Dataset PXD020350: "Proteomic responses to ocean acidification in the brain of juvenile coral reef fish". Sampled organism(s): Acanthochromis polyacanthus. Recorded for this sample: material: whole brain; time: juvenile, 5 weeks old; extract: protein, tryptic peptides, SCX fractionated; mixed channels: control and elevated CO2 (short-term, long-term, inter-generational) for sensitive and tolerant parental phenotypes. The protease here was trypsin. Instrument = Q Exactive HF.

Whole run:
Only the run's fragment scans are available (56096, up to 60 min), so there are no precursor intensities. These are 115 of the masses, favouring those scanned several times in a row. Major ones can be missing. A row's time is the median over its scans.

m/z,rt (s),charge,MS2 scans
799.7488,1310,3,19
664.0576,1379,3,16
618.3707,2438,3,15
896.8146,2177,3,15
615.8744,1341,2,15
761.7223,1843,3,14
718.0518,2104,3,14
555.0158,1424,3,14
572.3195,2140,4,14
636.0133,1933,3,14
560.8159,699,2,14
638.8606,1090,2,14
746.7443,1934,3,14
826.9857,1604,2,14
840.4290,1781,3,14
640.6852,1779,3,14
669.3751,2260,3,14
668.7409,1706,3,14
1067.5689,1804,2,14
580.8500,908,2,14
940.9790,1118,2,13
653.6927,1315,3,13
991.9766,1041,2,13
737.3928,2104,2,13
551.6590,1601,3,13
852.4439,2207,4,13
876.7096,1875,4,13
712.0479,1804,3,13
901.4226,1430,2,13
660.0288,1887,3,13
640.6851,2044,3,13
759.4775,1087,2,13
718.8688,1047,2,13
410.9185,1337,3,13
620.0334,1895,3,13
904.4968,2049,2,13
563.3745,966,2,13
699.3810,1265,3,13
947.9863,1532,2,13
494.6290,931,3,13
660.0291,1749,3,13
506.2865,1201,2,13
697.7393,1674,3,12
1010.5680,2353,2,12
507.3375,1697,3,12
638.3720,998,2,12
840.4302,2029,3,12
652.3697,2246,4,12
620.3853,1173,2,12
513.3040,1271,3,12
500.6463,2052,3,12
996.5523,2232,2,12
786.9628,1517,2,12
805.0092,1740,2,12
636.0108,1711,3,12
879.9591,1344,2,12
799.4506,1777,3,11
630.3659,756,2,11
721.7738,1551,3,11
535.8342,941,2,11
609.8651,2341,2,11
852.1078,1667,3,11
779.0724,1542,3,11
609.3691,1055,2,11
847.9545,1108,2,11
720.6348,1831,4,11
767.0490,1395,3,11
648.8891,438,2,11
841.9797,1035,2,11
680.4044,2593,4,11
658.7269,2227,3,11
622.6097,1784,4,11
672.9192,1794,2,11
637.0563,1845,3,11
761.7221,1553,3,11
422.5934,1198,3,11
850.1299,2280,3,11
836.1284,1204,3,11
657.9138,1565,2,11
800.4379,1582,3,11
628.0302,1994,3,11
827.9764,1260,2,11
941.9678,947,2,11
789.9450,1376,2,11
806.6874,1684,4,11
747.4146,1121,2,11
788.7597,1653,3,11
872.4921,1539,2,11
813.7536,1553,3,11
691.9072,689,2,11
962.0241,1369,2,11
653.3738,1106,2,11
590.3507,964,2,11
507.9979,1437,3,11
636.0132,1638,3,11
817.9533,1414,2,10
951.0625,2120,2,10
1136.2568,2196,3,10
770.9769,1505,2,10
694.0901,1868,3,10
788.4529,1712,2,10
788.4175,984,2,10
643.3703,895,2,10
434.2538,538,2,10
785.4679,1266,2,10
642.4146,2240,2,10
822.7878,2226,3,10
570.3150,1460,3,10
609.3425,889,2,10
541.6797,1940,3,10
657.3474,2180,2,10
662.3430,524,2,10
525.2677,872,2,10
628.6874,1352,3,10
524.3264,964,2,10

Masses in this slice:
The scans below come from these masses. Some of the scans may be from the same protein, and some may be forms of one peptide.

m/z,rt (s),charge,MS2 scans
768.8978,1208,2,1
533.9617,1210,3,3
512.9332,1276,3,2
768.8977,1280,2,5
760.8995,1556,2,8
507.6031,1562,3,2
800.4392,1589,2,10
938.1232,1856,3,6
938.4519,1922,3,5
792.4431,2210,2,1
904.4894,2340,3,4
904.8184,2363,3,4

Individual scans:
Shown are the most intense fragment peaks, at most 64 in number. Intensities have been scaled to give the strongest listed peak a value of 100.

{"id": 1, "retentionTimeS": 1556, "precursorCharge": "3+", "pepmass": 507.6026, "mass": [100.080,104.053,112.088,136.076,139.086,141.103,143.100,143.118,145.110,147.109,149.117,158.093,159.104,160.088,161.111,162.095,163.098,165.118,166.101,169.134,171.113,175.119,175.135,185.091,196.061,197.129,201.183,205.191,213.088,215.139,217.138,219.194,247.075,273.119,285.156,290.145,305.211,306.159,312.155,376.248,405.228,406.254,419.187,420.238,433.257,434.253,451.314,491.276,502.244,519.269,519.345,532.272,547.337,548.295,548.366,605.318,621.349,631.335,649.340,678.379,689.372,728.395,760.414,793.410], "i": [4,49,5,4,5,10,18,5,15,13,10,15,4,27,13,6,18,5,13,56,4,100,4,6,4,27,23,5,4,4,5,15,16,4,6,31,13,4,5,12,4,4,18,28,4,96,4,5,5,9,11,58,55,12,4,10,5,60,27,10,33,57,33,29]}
Interpretation: (+304.21)-ELMDPVIEDR (very strong)
Fragment annotation:
104.05	Imm-M
112.09	Imm-R-NH3
158.09	y1-NH3
169.13	internal PV-CO
175.12	y1
185.09	internal DP-CO
197.13	internal PV
213.09	internal DP
247.08	internal MD
273.12	y2-NH3
290.15	y2
305.21	intact tag
312.16	internal DPV
406.25	a1
419.19	y3
434.25	b1
519.35	a2
532.27	y4
547.34	b2
631.34	y5
678.38	b3
728.40	y6
793.41	b4

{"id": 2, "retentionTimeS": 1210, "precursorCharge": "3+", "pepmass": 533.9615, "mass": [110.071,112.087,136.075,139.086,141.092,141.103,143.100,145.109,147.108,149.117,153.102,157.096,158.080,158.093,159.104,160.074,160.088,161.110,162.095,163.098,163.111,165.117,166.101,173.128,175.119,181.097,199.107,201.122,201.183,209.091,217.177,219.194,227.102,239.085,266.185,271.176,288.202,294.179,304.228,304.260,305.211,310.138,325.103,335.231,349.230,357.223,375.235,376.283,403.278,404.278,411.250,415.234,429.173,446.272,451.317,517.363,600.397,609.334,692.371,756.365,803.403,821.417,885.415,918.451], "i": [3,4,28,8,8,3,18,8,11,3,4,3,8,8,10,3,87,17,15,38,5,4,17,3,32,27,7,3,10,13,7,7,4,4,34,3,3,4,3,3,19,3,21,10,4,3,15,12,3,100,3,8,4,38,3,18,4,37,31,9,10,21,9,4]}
Interpretation: (+304.21)-VLTPEM(+15.99)YASLR (very strong)
Fragment annotation:
112.09	Imm-R-NH3
136.08	Imm-Y
158.09	y1-NH3
175.12	y1
271.18	y2-NH3
288.20	y2
305.21	intact tag
357.22	y3-H2O
375.24	y3
376.28	a1
404.28	b1
446.27	y4
517.36	b2
600.40	b3-H2O
609.33	y5
692.37	y6-CH4SO
756.37	y6
821.42	y7-CH4SO
885.42	y7

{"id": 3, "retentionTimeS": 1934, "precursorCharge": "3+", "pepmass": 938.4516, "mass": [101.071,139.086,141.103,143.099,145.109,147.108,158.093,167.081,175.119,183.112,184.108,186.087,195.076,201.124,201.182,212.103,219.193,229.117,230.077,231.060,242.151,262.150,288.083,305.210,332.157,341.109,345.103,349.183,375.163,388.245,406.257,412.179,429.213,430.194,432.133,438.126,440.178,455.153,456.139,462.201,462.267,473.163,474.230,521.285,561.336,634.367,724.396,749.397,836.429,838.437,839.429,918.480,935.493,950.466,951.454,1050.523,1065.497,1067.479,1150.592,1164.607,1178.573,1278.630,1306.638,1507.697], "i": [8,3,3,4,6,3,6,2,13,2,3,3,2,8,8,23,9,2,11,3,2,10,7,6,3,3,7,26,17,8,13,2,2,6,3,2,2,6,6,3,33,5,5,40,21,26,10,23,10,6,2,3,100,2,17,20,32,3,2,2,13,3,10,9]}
Interpretation: (+304.21)-TDLN(+0.98)SDNLQGGDDLDPNYVLSSR (very strong)
Fragment annotation:
101.07	Imm-Q
158.09	y1-NH3
175.12	y1
183.11	internal LS-H2O
184.11	internal PN-CO
186.09	internal QG
201.12	internal LS
212.10	internal PN
229.12	internal DL
230.08	internal DN
231.06	internal DD
242.15	internal LQ
262.15	y2
288.08	internal GDD
305.21	intact tag
332.16	y3-NH3
345.10	internal GGDD
349.18	y3
375.16	internal PNY
406.26	b1
430.19	internal SDNL
432.13	internal N(+0.98)SDN
462.27	y4
474.23	internal PNYV
521.29	b2
561.34	y5
634.37	b3
724.40	y6
749.40	b4
836.43	b5
838.44	y7
935.49	y8
951.45	b6
1050.52	y9
1065.50	b7
1150.59	a8
1178.57	b8
1278.63	y11
1306.64	b9
1507.70	y14

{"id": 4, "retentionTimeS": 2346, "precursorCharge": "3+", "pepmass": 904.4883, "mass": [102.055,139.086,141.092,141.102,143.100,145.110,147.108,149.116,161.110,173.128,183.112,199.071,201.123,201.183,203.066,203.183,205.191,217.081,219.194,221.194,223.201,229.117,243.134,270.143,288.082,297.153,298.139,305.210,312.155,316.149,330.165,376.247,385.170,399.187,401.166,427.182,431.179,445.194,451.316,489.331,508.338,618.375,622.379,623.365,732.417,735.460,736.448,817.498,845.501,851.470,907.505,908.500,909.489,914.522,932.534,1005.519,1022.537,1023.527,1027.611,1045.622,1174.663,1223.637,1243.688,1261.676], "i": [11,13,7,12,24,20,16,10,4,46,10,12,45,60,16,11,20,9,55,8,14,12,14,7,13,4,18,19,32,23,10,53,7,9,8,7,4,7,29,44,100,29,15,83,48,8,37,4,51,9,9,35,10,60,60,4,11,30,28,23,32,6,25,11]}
Interpretation: (+304.21)-AIENLSIESLDSLDGDLNGK(+304.21) (very strong)
Fragment annotation:
102.06	Imm-E
173.13	internal LS-CO
183.11	internal LS-H2O
199.07	internal ES-H2O
201.12	internal LS
203.07	internal DS
217.08	internal ES
229.12	internal LD
243.13	internal IE
288.08	internal DGD
298.14	internal SLD-H2O
305.21	intact tag
312.16	internal SIE-H2O
316.15	internal SLD
330.17	internal SIE
376.25	b1
401.17	internal LDGD
445.19	internal ESLD
451.32	y1
489.33	b2
508.34	y2
618.38	b3
622.38	y3
732.42	b4
735.46	y4
845.50	b5
907.51	y6
914.52	b6-H2O
932.53	b6
1005.52	y7-NH3
1022.54	y7
1027.61	b7-H2O
1045.62	b7
1174.66	b8
1243.69	b9-H2O
1261.68	b9

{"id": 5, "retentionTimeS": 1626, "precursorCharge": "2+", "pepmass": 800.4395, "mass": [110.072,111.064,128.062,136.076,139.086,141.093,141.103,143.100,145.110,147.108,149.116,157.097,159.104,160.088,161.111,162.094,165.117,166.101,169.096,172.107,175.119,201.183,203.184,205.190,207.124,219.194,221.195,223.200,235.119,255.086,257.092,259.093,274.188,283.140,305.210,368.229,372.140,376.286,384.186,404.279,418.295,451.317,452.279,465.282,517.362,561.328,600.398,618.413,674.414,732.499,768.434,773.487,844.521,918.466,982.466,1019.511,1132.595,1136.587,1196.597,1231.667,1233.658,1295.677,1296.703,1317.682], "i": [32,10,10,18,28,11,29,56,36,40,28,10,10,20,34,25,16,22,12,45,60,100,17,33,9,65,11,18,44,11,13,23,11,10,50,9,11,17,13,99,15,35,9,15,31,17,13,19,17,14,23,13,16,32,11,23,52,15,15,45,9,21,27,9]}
Same neutral mass as scan 2, in a different charge state, but 7 min later. Shared peaks include that scan's b1, b2 and y1.
Interpretation: (+304.21)-VLTPEM(+15.99)YASLR (very strong)
Fragment annotation:
136.08	Imm-Y
175.12	y1
305.21	intact tag
376.29	a1
404.28	b1
517.36	b2
600.40	b3-H2O
618.41	b3
918.47	y8-CH4SO
982.47	y8
1019.51	y9-CH4SO
1132.60	y10-CH4SO
1136.59	b7-H2O
1196.60	y10

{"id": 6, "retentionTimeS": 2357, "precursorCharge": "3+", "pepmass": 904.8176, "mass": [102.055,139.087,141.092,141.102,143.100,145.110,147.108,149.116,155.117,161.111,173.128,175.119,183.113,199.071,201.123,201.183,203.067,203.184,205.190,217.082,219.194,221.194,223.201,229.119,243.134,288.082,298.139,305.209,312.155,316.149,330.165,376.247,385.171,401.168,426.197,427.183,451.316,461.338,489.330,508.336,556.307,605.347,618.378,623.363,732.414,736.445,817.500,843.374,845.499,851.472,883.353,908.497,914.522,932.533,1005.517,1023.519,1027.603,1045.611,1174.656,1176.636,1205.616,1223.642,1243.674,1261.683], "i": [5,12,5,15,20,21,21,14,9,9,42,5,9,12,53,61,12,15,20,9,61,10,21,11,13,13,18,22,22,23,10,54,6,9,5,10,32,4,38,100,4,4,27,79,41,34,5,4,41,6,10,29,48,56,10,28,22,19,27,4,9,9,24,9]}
Compared with scan 4, the neutral mass is about 0.99 Da heavier. The peaks in common include that scan's b4, b5, b6, b7, b8, b9, y1 and y2. Moved by the same mass: scan 4's y3 to 623.36, y4 to 736.45, y6 to 908.50, y7 to 1023.52.
Interpretation: (+304.21)-AIENLSIESLDSLDGDLN(+0.98)GK(+304.21) (very strong)
Fragment annotation:
102.06	Imm-E
173.13	internal LS-CO
183.11	internal LS-H2O
199.07	internal ES-H2O
201.12	internal LS
203.07	internal DS
217.08	internal ES
229.12	internal LD
243.13	internal IE
288.08	internal DGD
298.14	internal SLD-H2O
305.21	intact tag
312.16	internal SIE-H2O
316.15	internal SLD
330.17	internal SIE
376.25	b1
451.32	y1
461.34	a2
489.33	b2
508.34	y2
618.38	b3
623.36	y3
732.41	b4
736.45	y4
817.50	a5
845.50	b5
851.47	y5
908.50	y6
914.52	b6-H2O
932.53	b6
1005.52	y7-H2O
1023.52	y7
1027.60	b7-H2O
1045.61	b7
1174.66	b8
1205.62	y9-H2O
1223.64	y9
1243.67	b9-H2O
1261.68	b9

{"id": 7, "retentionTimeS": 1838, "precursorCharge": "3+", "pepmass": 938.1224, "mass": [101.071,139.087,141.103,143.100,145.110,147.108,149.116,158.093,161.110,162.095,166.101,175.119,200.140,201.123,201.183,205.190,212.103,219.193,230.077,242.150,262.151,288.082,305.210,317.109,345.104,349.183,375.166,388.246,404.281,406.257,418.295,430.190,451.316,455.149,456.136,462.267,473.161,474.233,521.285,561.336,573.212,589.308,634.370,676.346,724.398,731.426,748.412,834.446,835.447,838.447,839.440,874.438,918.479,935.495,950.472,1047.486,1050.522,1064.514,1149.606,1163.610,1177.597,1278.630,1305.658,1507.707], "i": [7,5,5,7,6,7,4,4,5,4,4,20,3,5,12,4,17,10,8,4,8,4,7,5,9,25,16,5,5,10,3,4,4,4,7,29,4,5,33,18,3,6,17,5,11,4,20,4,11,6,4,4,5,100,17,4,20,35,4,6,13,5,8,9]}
Against scan 3, this peptide measures about 0.99 Da lighter. Shared peaks include scan 3's y4, y5, y6, y7, y8, y9, y11 and y14. Shifted by that mass: that scan's b4 to 748.41, b5 to 835.45, b6 to 950.47, b7 to 1064.51, b8 to 1177.60.
Interpretation: (+304.21)-TDLNSDNLQGGDDLDPNYVLSSR (very strong)
Fragment annotation:
101.07	Imm-Q
158.09	y1-NH3
175.12	y1
201.12	internal LS
212.10	internal PN
230.08	internal DN
242.15	internal LQ
262.15	y2
288.08	internal GDD
305.21	intact tag
317.11	internal NSD
345.10	internal GGDD
349.18	y3
375.17	internal PNY
406.26	b1
430.19	internal DLNS
462.27	y4
474.23	internal PNYV
521.29	b2
561.34	y5
634.37	b3
724.40	y6
748.41	b4
835.45	b5
838.45	y7
935.50	y8
950.47	b6
1047.49	b7-NH3
1050.52	y9
1064.51	b7
1149.61	a8
1163.61	y10
1177.60	b8
1278.63	y11
1305.66	b9
1507.71	y14

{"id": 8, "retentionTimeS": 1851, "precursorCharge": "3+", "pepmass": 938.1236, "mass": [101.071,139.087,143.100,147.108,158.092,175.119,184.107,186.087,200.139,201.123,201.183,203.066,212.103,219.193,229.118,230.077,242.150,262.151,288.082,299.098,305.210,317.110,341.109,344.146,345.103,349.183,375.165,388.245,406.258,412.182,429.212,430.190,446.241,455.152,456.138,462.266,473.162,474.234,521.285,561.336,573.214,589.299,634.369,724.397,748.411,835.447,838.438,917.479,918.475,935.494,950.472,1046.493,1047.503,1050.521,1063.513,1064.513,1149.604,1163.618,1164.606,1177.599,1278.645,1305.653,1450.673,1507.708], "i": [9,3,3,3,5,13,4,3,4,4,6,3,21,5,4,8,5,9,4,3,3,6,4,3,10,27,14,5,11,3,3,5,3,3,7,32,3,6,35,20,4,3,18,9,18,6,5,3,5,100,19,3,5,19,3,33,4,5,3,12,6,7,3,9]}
Same precursor as scan 7 and at about the same time. The peaks in common include that scan's y5, y6, y7, y8, y9, y10, y11 and y14.
Interpretation: (+304.21)-TDLNSDNLQGGDDLDPNYVLSSR (very strong)
Fragment annotation:
101.07	Imm-Q
158.09	y1-NH3
175.12	y1
184.11	internal PN-CO
186.09	internal QG
201.12	internal LS
203.07	internal SD
212.10	internal PN
229.12	internal DL
230.08	internal DN
242.15	internal LQ
262.15	y2
288.08	internal GDD
299.10	internal NSD-H2O
305.21	intact tag
317.11	internal NSD
344.15	internal DDL
345.10	internal GGDD
349.18	y3
375.17	internal PNY
406.26	b1
430.19	internal DLNS
462.27	y4
474.23	internal PNYV
521.29	b2
561.34	y5
634.37	b3
724.40	y6
748.41	b4
835.45	b5
838.44	y7
917.48	y8-H2O
918.48	y8-NH3
935.49	y8
950.47	b6
1046.49	b7-H2O
1050.52	y9
1064.51	b7
1149.60	a8
1163.62	y10
1177.60	b8
1278.65	y11
1305.65	b9
1450.67	y13
1507.71	y14

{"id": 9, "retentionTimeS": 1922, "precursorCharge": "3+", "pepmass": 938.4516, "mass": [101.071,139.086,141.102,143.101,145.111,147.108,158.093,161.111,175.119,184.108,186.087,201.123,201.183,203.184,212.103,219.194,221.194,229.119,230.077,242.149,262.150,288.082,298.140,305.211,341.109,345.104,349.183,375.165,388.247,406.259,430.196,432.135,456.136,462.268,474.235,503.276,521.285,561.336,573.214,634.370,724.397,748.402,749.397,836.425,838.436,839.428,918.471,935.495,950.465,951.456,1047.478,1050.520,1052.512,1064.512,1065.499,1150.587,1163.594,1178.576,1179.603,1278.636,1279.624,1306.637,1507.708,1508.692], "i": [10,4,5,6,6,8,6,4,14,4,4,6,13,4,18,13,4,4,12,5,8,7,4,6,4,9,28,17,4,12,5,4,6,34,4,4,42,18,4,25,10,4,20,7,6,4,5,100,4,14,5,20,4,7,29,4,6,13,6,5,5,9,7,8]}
The same precursor as scan 3 and at about the same time. Recurring here: scan 3's y4, y5, y6, y7, y8, y9, y11 and y14.
Interpretation: (+304.21)-TDLN(+0.98)SDNLQGGDDLDPNYVLSSR (very strong)
Fragment annotation:
101.07	Imm-Q
158.09	y1-NH3
175.12	y1
184.11	internal PN-CO
186.09	internal QG
201.12	internal LS
212.10	internal PN
229.12	internal DL
230.08	internal DN
242.15	internal LQ
262.15	y2
288.08	internal GDD
305.21	intact tag
345.10	internal GGDD
349.18	y3
375.17	internal PNY
406.26	b1
430.20	internal SDNL
432.14	internal N(+0.98)SDN
462.27	y4
474.24	internal PNYV
503.28	b2-H2O
521.29	b2
561.34	y5
634.37	b3
724.40	y6
749.40	b4
836.43	b5
838.44	y7
918.47	y8-NH3
935.50	y8
951.46	b6
1047.48	b7-H2O
1050.52	y9
1065.50	b7
1150.59	a8
1163.59	y10
1178.58	b8
1278.64	y11
1306.64	b9
1507.71	y14

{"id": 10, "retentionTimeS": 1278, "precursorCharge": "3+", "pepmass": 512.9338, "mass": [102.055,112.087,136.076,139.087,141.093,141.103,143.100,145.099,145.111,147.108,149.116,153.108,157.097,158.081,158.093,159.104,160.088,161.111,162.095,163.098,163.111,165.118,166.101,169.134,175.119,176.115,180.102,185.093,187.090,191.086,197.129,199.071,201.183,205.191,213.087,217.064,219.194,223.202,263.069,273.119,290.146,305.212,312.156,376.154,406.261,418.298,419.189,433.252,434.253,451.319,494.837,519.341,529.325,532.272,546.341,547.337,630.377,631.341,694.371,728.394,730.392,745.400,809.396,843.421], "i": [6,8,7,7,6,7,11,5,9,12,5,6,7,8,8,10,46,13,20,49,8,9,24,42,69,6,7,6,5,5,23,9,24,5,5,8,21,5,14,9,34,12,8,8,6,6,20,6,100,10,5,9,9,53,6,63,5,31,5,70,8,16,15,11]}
Against scan 1, this peptide measures about 15.99 Da heavier. Shared peaks include scan 1's b1, b2, y1, y2, y3, y4, y5 and y6. Moved by the same mass: that scan's b3 to 694.37, b4 to 809.40.
Interpretation: (+304.21)-ELM(+15.99)DPVIEDR (very strong)
Fragment annotation:
102.06	Imm-E
112.09	Imm-R-NH3
158.09	y1-NH3
169.13	internal PV-CO
175.12	y1
185.09	internal DP-CO
197.13	internal PV
213.09	internal DP
263.07	internal M(+15.99)D
273.12	y2-NH3
290.15	y2
305.21	intact tag
312.16	internal DPV
376.15	internal LM(+15.99)D
406.26	a1
419.19	y3
434.25	b1
519.34	a2
529.33	b2-H2O
532.27	y4
547.34	b2
630.38	b3-CH4SO
631.34	y5
694.37	b3
728.39	y6
745.40	b4-CH4SO
809.40	b4
843.42	y7

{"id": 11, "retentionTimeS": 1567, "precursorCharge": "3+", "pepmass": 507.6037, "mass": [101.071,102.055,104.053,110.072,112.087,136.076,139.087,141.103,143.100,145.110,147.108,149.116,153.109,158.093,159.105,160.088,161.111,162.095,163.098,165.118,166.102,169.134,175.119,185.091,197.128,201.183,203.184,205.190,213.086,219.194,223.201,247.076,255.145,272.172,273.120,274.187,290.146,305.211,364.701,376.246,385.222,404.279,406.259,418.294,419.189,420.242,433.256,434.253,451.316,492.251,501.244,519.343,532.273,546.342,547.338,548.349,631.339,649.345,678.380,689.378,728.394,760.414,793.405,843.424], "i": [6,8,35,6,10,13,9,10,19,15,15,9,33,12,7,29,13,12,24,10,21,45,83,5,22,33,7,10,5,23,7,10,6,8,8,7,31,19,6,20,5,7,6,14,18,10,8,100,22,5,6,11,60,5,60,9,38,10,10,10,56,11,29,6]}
The same precursor as scan 1 and at about the same time. Shared peaks include that scan's b3, b4, y1, y2, y3, y4, y5 and y6.
Interpretation: (+304.21)-ELMDPVIEDR (very strong)
Fragment annotation:
102.06	Imm-E
104.05	Imm-M
112.09	Imm-R-NH3
158.09	y1-NH3
169.13	internal PV-CO
175.12	y1
185.09	internal DP-CO
197.13	internal PV
213.09	internal DP
247.08	internal MD
273.12	y2-NH3
290.15	y2
305.21	intact tag
364.70	y6^2+
406.26	a1
419.19	y3
434.25	b1
519.34	a2
532.27	y4
547.34	b2
631.34	y5
678.38	b3
728.39	y6
793.41	b4
843.42	y7

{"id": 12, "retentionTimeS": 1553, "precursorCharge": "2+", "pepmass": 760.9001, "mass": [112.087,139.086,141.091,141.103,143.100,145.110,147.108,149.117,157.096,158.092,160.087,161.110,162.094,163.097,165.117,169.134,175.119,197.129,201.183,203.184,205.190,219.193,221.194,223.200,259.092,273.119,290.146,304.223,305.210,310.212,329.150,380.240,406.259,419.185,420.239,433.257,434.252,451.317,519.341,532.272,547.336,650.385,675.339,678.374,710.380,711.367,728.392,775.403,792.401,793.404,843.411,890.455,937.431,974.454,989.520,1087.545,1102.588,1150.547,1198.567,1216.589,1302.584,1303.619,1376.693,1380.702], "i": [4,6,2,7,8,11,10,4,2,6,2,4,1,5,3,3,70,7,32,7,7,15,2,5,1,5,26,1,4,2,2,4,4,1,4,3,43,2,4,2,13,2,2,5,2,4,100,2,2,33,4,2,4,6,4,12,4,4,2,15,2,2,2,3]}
The same neutral mass as scan 1, at another charge and at about the same time. Shared peaks include that scan's b2, b3, b4, y1, y2, y3, y4 and y6.
Interpretation: (+304.21)-ELMDPVIEDR (very strong)
Fragment annotation:
112.09	Imm-R-NH3
158.09	y1-NH3
169.13	internal PV-CO
175.12	y1
197.13	internal PV
273.12	y2-NH3
290.15	y2
305.21	intact tag
310.21	internal PVI
406.26	a1
419.19	y3
434.25	b1
519.34	a2
532.27	y4
547.34	b2
650.39	a3
678.37	b3
710.38	y6-H2O
711.37	y6-NH3
728.39	y6
775.40	b4-H2O
793.40	b4
843.41	y7
890.46	b5
974.45	y8
989.52	b6
1087.55	y9
1102.59	b7

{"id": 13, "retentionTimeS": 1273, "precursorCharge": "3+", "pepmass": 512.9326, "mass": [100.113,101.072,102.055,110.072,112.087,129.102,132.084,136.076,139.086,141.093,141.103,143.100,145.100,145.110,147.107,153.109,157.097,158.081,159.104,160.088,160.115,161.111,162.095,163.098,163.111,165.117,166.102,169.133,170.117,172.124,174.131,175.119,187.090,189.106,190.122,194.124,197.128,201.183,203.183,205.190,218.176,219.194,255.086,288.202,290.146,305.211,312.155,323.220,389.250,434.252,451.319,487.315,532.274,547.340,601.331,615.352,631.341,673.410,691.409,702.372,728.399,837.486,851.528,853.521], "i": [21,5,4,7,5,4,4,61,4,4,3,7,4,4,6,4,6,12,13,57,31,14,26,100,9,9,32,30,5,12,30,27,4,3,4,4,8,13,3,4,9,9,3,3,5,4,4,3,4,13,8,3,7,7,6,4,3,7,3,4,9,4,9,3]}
The same precursor as scan 10 and at about the same time. The peaks in common include scan 10's b1, b2, y1, y2, y4, y5 and y6.
Interpretation: (+304.21)-ELM(+15.99)DPVIEDR (strong)
Fragment annotation:
102.06	Imm-E
112.09	Imm-R-NH3
175.12	y1
290.15	y2
305.21	intact tag
434.25	b1
532.27	y4
547.34	b2
631.34	y5
728.40	y6

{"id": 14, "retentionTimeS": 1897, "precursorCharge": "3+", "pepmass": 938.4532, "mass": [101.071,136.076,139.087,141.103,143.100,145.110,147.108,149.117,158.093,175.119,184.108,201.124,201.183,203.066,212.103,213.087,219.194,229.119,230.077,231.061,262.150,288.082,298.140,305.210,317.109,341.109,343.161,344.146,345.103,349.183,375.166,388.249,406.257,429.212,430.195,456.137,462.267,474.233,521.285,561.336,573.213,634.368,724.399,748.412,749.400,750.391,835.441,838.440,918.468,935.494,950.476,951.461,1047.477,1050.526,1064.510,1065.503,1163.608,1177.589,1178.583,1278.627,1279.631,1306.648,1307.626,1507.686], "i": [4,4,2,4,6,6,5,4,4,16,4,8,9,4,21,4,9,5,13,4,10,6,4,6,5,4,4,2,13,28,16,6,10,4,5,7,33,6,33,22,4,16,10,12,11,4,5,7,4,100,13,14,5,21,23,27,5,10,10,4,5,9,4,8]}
The same precursor as scan 3. A modification may sit on another residue here, which would move the fragments between the two sites. Shared peaks include scan 3's y4, y5, y6, y7, y8, y9, y11 and y14.
Interpretation: (+304.21)-TDLNSDN(+0.98)LQGGDDLDPNYVLSSR (strong); or (+304.21)-TDLNSDNLQ(+0.98)GGDDLDPNYVLSSR (very weak); or (+304.21)-TDLNSDNLQGGDDLDPNYVLSSR at M+1 (very weak)
Fragment annotation, taking the likeliest candidate:
101.07	Imm-Q
136.08	Imm-Y
158.09	y1-NH3
175.12	y1
184.11	internal PN-CO
201.12	internal LS
203.07	internal SD
212.10	internal PN
213.09	internal DP
229.12	internal DL
230.08	internal GGD
231.06	internal DN(+0.98)
262.15	y2
288.08	internal GDD
305.21	intact tag
317.11	internal NSD
343.16	internal DLN
344.15	internal DN(+0.98)L
345.10	internal GGDD
349.18	y3
375.17	internal PNY
406.26	b1
430.20	internal DLNS
462.27	y4
474.23	internal PNYV
521.29	b2
561.34	y5
634.37	b3
724.40	y6
748.41	b4
835.44	b5
838.44	y7
918.47	y8-NH3
935.49	y8
950.48	b6
1047.48	b7-H2O
1050.53	y9
1065.50	b7
1163.61	y10
1178.58	b8
1278.63	y11
1279.63	y11 13C
1306.65	b9
1507.69	y14

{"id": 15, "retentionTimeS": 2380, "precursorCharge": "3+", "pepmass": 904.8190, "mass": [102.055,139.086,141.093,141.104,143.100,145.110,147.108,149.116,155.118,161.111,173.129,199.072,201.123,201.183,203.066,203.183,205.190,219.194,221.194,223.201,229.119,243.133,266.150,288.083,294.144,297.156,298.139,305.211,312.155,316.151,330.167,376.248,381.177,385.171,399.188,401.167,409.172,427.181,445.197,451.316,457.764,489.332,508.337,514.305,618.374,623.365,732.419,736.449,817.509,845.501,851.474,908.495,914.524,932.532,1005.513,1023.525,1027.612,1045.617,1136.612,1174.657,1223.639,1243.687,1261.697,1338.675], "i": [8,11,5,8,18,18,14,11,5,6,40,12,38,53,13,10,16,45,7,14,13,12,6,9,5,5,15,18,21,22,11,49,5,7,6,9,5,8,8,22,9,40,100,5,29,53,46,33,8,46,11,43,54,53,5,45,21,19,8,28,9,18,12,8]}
The same precursor as scan 6 and at about the same time. Shared peaks include that scan's y1, y2, y3, y4, y5, y6, y7 and y9.
Interpretation: (+304.21)-AIENLSIESLDSLDGDLN(+0.98)GK(+304.21) (very strong)
Fragment annotation:
102.06	Imm-E
173.13	internal LS-CO
201.12	internal LS
203.07	internal DS
229.12	internal LD
243.13	internal IE
288.08	internal DGD
298.14	internal SLD-H2O
305.21	intact tag
312.16	internal SIE-H2O
316.15	internal SLD
330.17	internal SIE
376.25	b1
401.17	internal LDGD
451.32	y1
489.33	b2
508.34	y2
618.37	b3
623.37	y3
732.42	b4
736.45	y4
817.51	a5
845.50	b5
851.47	y5
908.50	y6
914.52	b6-H2O
932.53	b6
1005.51	y7-H2O
1023.53	y7
1027.61	b7-H2O
1045.62	b7
1136.61	y8
1174.66	b8
1223.64	y9
1243.69	b9-H2O
1261.70	b9
1338.68	y10

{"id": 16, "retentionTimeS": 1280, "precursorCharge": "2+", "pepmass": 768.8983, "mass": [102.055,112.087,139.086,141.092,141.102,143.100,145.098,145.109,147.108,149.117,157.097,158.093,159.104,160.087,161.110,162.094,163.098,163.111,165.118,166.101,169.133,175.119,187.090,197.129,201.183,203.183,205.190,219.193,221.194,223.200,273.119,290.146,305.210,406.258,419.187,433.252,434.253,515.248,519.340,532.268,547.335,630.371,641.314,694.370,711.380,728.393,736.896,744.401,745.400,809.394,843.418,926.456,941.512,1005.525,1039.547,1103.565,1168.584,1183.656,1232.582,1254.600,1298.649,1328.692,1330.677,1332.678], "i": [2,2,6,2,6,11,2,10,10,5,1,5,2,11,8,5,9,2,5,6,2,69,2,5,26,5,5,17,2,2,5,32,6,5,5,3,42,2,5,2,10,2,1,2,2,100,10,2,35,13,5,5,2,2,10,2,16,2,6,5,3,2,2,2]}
The same neutral mass as scan 10, in a different charge state and at about the same time. Shared peaks include scan 10's b3, b4, y1, y2, y3, y4, y6 and y7.
Interpretation: (+304.21)-ELM(+15.99)DPVIEDR (very strong)
Fragment annotation:
102.06	Imm-E
112.09	Imm-R-NH3
158.09	y1-NH3
169.13	internal PV-CO
175.12	y1
197.13	internal PV
273.12	y2-NH3
290.15	y2
305.21	intact tag
406.26	a1
419.19	y3
434.25	b1
515.25	y4-NH3
519.34	a2
532.27	y4
547.34	b2
630.37	b3-CH4SO
694.37	b3
711.38	y6-NH3
728.39	y6
736.90	parent-CH4SO^2+
745.40	b4-CH4SO
809.39	b4
843.42	y7
926.46	y8-CH4SO
1005.53	b6

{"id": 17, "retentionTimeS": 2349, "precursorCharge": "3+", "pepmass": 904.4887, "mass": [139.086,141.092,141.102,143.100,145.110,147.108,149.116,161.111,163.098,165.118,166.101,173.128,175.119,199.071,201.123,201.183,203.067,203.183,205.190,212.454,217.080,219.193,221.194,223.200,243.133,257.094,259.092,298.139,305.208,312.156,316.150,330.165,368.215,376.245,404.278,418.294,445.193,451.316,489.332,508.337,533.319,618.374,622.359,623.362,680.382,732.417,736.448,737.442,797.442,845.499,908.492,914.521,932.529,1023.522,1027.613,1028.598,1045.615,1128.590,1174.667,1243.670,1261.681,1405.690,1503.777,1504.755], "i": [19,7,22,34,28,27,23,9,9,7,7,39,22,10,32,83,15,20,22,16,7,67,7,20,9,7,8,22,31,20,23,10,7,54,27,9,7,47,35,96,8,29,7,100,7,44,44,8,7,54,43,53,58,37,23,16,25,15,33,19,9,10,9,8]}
The same precursor as scan 4 and at about the same time. Recurring here: that scan's b4, b5, b6, b7, b8, b9, y1 and y2.
Interpretation: (+304.21)-AIENLSIESLDSLDGDLNGK(+304.21) (very strong)
Fragment annotation:
298.14	internal SLD-H2O
312.16	internal SIE-H2O
316.15	internal SLD
330.17	internal SIE
376.25	b1
445.19	internal ESLD
451.32	y1
489.33	b2
508.34	y2
618.37	b3
732.42	b4
845.50	b5
914.52	b6-H2O
932.53	b6
1027.61	b7-H2O
1028.60	b7-NH3
1045.62	b7
1174.67	b8
1243.67	b9-H2O
1261.68	b9

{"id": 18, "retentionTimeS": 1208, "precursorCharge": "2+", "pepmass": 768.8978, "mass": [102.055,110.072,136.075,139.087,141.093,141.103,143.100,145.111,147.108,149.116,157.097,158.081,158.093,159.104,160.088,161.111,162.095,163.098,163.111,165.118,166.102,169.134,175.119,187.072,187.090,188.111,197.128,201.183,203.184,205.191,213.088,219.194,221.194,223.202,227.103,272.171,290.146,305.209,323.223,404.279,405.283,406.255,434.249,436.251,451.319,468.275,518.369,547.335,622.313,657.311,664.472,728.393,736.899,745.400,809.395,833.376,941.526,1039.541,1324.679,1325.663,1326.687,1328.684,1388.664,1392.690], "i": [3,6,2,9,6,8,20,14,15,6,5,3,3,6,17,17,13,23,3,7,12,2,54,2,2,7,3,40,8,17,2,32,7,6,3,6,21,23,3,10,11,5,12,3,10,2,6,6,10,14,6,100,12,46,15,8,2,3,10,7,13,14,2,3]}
Same precursor as scan 16. The peaks in common include that scan's b1, b2, b4, y1, y2 and y6.
Interpretation: (+304.21)-ELM(+15.99)DPVIEDR (very strong)
Fragment annotation:
102.06	Imm-E
158.09	y1-NH3
175.12	y1
290.15	y2
305.21	intact tag
406.26	a1
434.25	b1
547.34	b2
728.39	y6
736.90	parent-CH4SO^2+
745.40	b4-CH4SO
809.40	b4
941.53	b6-CH4SO
1039.54	y9-CH4SO

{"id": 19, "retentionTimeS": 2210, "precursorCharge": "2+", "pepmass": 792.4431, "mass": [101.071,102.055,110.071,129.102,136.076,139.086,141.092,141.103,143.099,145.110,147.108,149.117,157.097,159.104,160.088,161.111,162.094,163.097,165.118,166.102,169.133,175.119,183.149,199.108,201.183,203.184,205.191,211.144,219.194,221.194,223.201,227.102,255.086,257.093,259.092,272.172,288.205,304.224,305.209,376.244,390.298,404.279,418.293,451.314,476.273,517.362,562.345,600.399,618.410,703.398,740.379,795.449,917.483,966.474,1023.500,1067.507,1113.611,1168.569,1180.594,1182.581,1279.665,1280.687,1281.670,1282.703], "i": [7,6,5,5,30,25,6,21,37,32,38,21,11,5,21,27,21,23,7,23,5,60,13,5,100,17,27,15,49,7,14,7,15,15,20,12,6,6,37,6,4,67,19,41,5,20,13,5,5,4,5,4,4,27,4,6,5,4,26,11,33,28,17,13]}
Compared with scan 2, the neutral mass is about 15.99 Da lighter. Recurring here: scan 2's b1, b2, y1 and y2. Moved by the same mass: that scan's y6 to 740.38.
Interpretation: (+304.21)-VLTPEMYASLR (very strong)
Fragment annotation:
102.06	Imm-E
136.08	Imm-Y
175.12	y1
288.21	y2
305.21	intact tag
404.28	b1
517.36	b2
600.40	b3-H2O
618.41	b3
740.38	y6
966.47	y8
1067.51	y9
1180.59	y10

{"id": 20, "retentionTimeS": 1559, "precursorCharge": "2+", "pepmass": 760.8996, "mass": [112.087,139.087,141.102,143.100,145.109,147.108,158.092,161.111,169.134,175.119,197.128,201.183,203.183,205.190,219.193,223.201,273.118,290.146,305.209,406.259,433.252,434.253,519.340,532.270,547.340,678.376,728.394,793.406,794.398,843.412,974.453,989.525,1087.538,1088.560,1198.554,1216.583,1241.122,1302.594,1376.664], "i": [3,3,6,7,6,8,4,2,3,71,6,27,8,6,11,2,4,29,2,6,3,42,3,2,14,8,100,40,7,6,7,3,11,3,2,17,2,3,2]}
The same precursor as scan 12 and at about the same time. The peaks in common include that scan's b6, y1, y2, y4, y6, y7, y8 and y9.
Interpretation: (+304.21)-ELMDPVIEDR (very strong)
Fragment annotation:
112.09	Imm-R-NH3
158.09	y1-NH3
169.13	internal PV-CO
175.12	y1
197.13	internal PV
273.12	y2-NH3
290.15	y2
305.21	intact tag
406.26	a1
434.25	b1
519.34	a2
532.27	y4
547.34	b2
678.38	b3
728.39	y6
793.41	b4
843.41	y7
974.45	y8
989.53	b6
1087.54	y9

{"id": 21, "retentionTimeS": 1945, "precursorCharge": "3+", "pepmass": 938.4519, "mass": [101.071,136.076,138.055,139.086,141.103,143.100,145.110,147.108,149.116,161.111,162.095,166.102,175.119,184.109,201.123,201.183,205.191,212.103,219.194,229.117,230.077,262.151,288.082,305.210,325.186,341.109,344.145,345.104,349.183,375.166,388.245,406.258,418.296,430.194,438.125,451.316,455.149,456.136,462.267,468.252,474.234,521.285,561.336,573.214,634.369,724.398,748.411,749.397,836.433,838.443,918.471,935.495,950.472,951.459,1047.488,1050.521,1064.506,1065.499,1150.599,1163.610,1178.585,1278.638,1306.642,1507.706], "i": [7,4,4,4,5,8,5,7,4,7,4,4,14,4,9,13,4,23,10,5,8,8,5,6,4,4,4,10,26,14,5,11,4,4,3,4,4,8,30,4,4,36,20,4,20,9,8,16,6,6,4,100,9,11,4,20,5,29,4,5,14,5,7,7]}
Same precursor as scan 3 and at about the same time. The peaks in common include that scan's y4, y5, y6, y7, y8, y9, y11 and y14.
Interpretation: (+304.21)-TDLN(+0.98)SDNLQGGDDLDPNYVLSSR (strong)
Fragment annotation:
101.07	Imm-Q
136.08	Imm-Y
175.12	y1
184.11	internal PN-CO
201.12	internal LS
212.10	internal PN
229.12	internal DL
230.08	internal DN
262.15	y2
288.08	internal GDD
305.21	intact tag
344.15	internal DLN(+0.98)
345.10	internal GGDD
349.18	y3
375.17	internal PNY
406.26	b1
430.19	internal SDNL
462.27	y4
468.25	y8^2+
474.23	internal PNYV
521.29	b2
561.34	y5
634.37	b3
724.40	y6
749.40	b4
836.43	b5
838.44	y7
918.47	y8-NH3
935.50	y8
951.46	b6
1047.49	b7-H2O
1050.52	y9
1065.50	b7
1163.61	y10
1178.59	b8
1278.64	y11
1306.64	b9
1507.71	y14

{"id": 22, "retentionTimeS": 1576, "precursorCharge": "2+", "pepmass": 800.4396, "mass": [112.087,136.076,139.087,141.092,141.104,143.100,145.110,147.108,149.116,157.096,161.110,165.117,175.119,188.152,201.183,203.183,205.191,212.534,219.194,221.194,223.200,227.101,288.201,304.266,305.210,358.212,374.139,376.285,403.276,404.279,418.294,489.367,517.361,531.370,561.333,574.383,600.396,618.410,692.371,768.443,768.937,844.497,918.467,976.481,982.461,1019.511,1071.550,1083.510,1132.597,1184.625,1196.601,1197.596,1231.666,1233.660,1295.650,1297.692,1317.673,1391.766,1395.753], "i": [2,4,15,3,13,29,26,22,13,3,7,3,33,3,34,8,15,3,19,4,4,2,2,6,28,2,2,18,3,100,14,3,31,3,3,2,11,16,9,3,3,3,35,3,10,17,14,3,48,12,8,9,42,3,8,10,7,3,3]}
Same precursor as scan 5. The peaks in common include that scan's b1, b2, b3, y1, y8 and y10.
Interpretation: (+304.21)-VLTPEM(+15.99)YASLR (very strong)
Fragment annotation:
112.09	Imm-R-NH3
136.08	Imm-Y
175.12	y1
288.20	y2
305.21	intact tag
374.14	internal PEM(+15.99)
376.29	a1
404.28	b1
489.37	a2
517.36	b2
600.40	b3-H2O
618.41	b3
692.37	y6-CH4SO
844.50	b5
918.47	y8-CH4SO
982.46	y8
1019.51	y9-CH4SO
1083.51	y9
1132.60	y10-CH4SO
1196.60	y10
1197.60	y10 13C

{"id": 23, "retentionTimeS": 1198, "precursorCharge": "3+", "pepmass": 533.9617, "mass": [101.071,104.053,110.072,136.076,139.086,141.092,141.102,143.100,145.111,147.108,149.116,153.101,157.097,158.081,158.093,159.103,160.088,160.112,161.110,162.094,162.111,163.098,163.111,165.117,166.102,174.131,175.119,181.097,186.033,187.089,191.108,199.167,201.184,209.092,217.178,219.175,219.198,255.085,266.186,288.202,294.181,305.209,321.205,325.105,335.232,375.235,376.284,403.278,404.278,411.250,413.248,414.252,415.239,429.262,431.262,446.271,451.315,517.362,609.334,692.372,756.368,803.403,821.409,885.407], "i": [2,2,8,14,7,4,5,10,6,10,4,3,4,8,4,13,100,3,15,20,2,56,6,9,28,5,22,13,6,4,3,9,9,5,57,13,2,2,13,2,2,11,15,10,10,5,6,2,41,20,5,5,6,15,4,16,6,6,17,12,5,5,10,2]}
The same precursor as scan 2 and at about the same time. Shared peaks include that scan's b2, y1, y2, y3, y4, y5, y6 and y7.
Interpretation: (+304.21)-VLTPEM(+15.99)YASLR (very strong)
Fragment annotation:
104.05	Imm-M
136.08	Imm-Y
158.09	y1-NH3
175.12	y1
288.20	y2
305.21	intact tag
375.24	y3
376.28	a1
404.28	b1
446.27	y4
517.36	b2
609.33	y5
692.37	y6-CH4SO
756.37	y6
821.41	y7-CH4SO
885.41	y7

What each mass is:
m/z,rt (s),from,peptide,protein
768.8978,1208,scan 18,(+304.21)-ELM(+15.99)DPVIEDR,CKB
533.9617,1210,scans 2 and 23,(+304.21)-VLTPEM(+15.99)YASLR,CKB
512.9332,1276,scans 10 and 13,(+304.21)-ELM(+15.99)DPVIEDR,CKB
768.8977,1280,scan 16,(+304.21)-ELM(+15.99)DPVIEDR,CKB
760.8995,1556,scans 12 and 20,(+304.21)-ELMDPVIEDR,CKB
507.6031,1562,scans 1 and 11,(+304.21)-ELMDPVIEDR,CKB
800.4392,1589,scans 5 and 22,(+304.21)-VLTPEM(+15.99)YASLR,CKB
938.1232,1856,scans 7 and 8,(+304.21)-TDLNSDNLQGGDDLDPNYVLSSR,CKB
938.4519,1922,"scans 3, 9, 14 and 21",(+304.21)-TDLN(+0.98)SDNLQGGDDLDPNYVLSSR,CKB
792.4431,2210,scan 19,(+304.21)-VLTPEMYASLR,CKB
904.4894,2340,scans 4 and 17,(+304.21)-AIENLSIESLDSLDGDLNGK(+304.21),CKB
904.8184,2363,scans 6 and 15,(+304.21)-AIENLSIESLDSLDGDLN(+0.98)GK(+304.21),CKB

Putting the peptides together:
- Scans 1, 2, 3, 4, 5, 6, 7, 8, 9, 10, 11, 12, 13, 14, 15, 16, 17, 18, 19, 20, 21, 22 and 23: 4 peptides of creatine kinase (CKB, A0A3Q1GAZ8). These scans cover residues 33-43, 87-96, 108-130 and 153-172 of its 381 residues.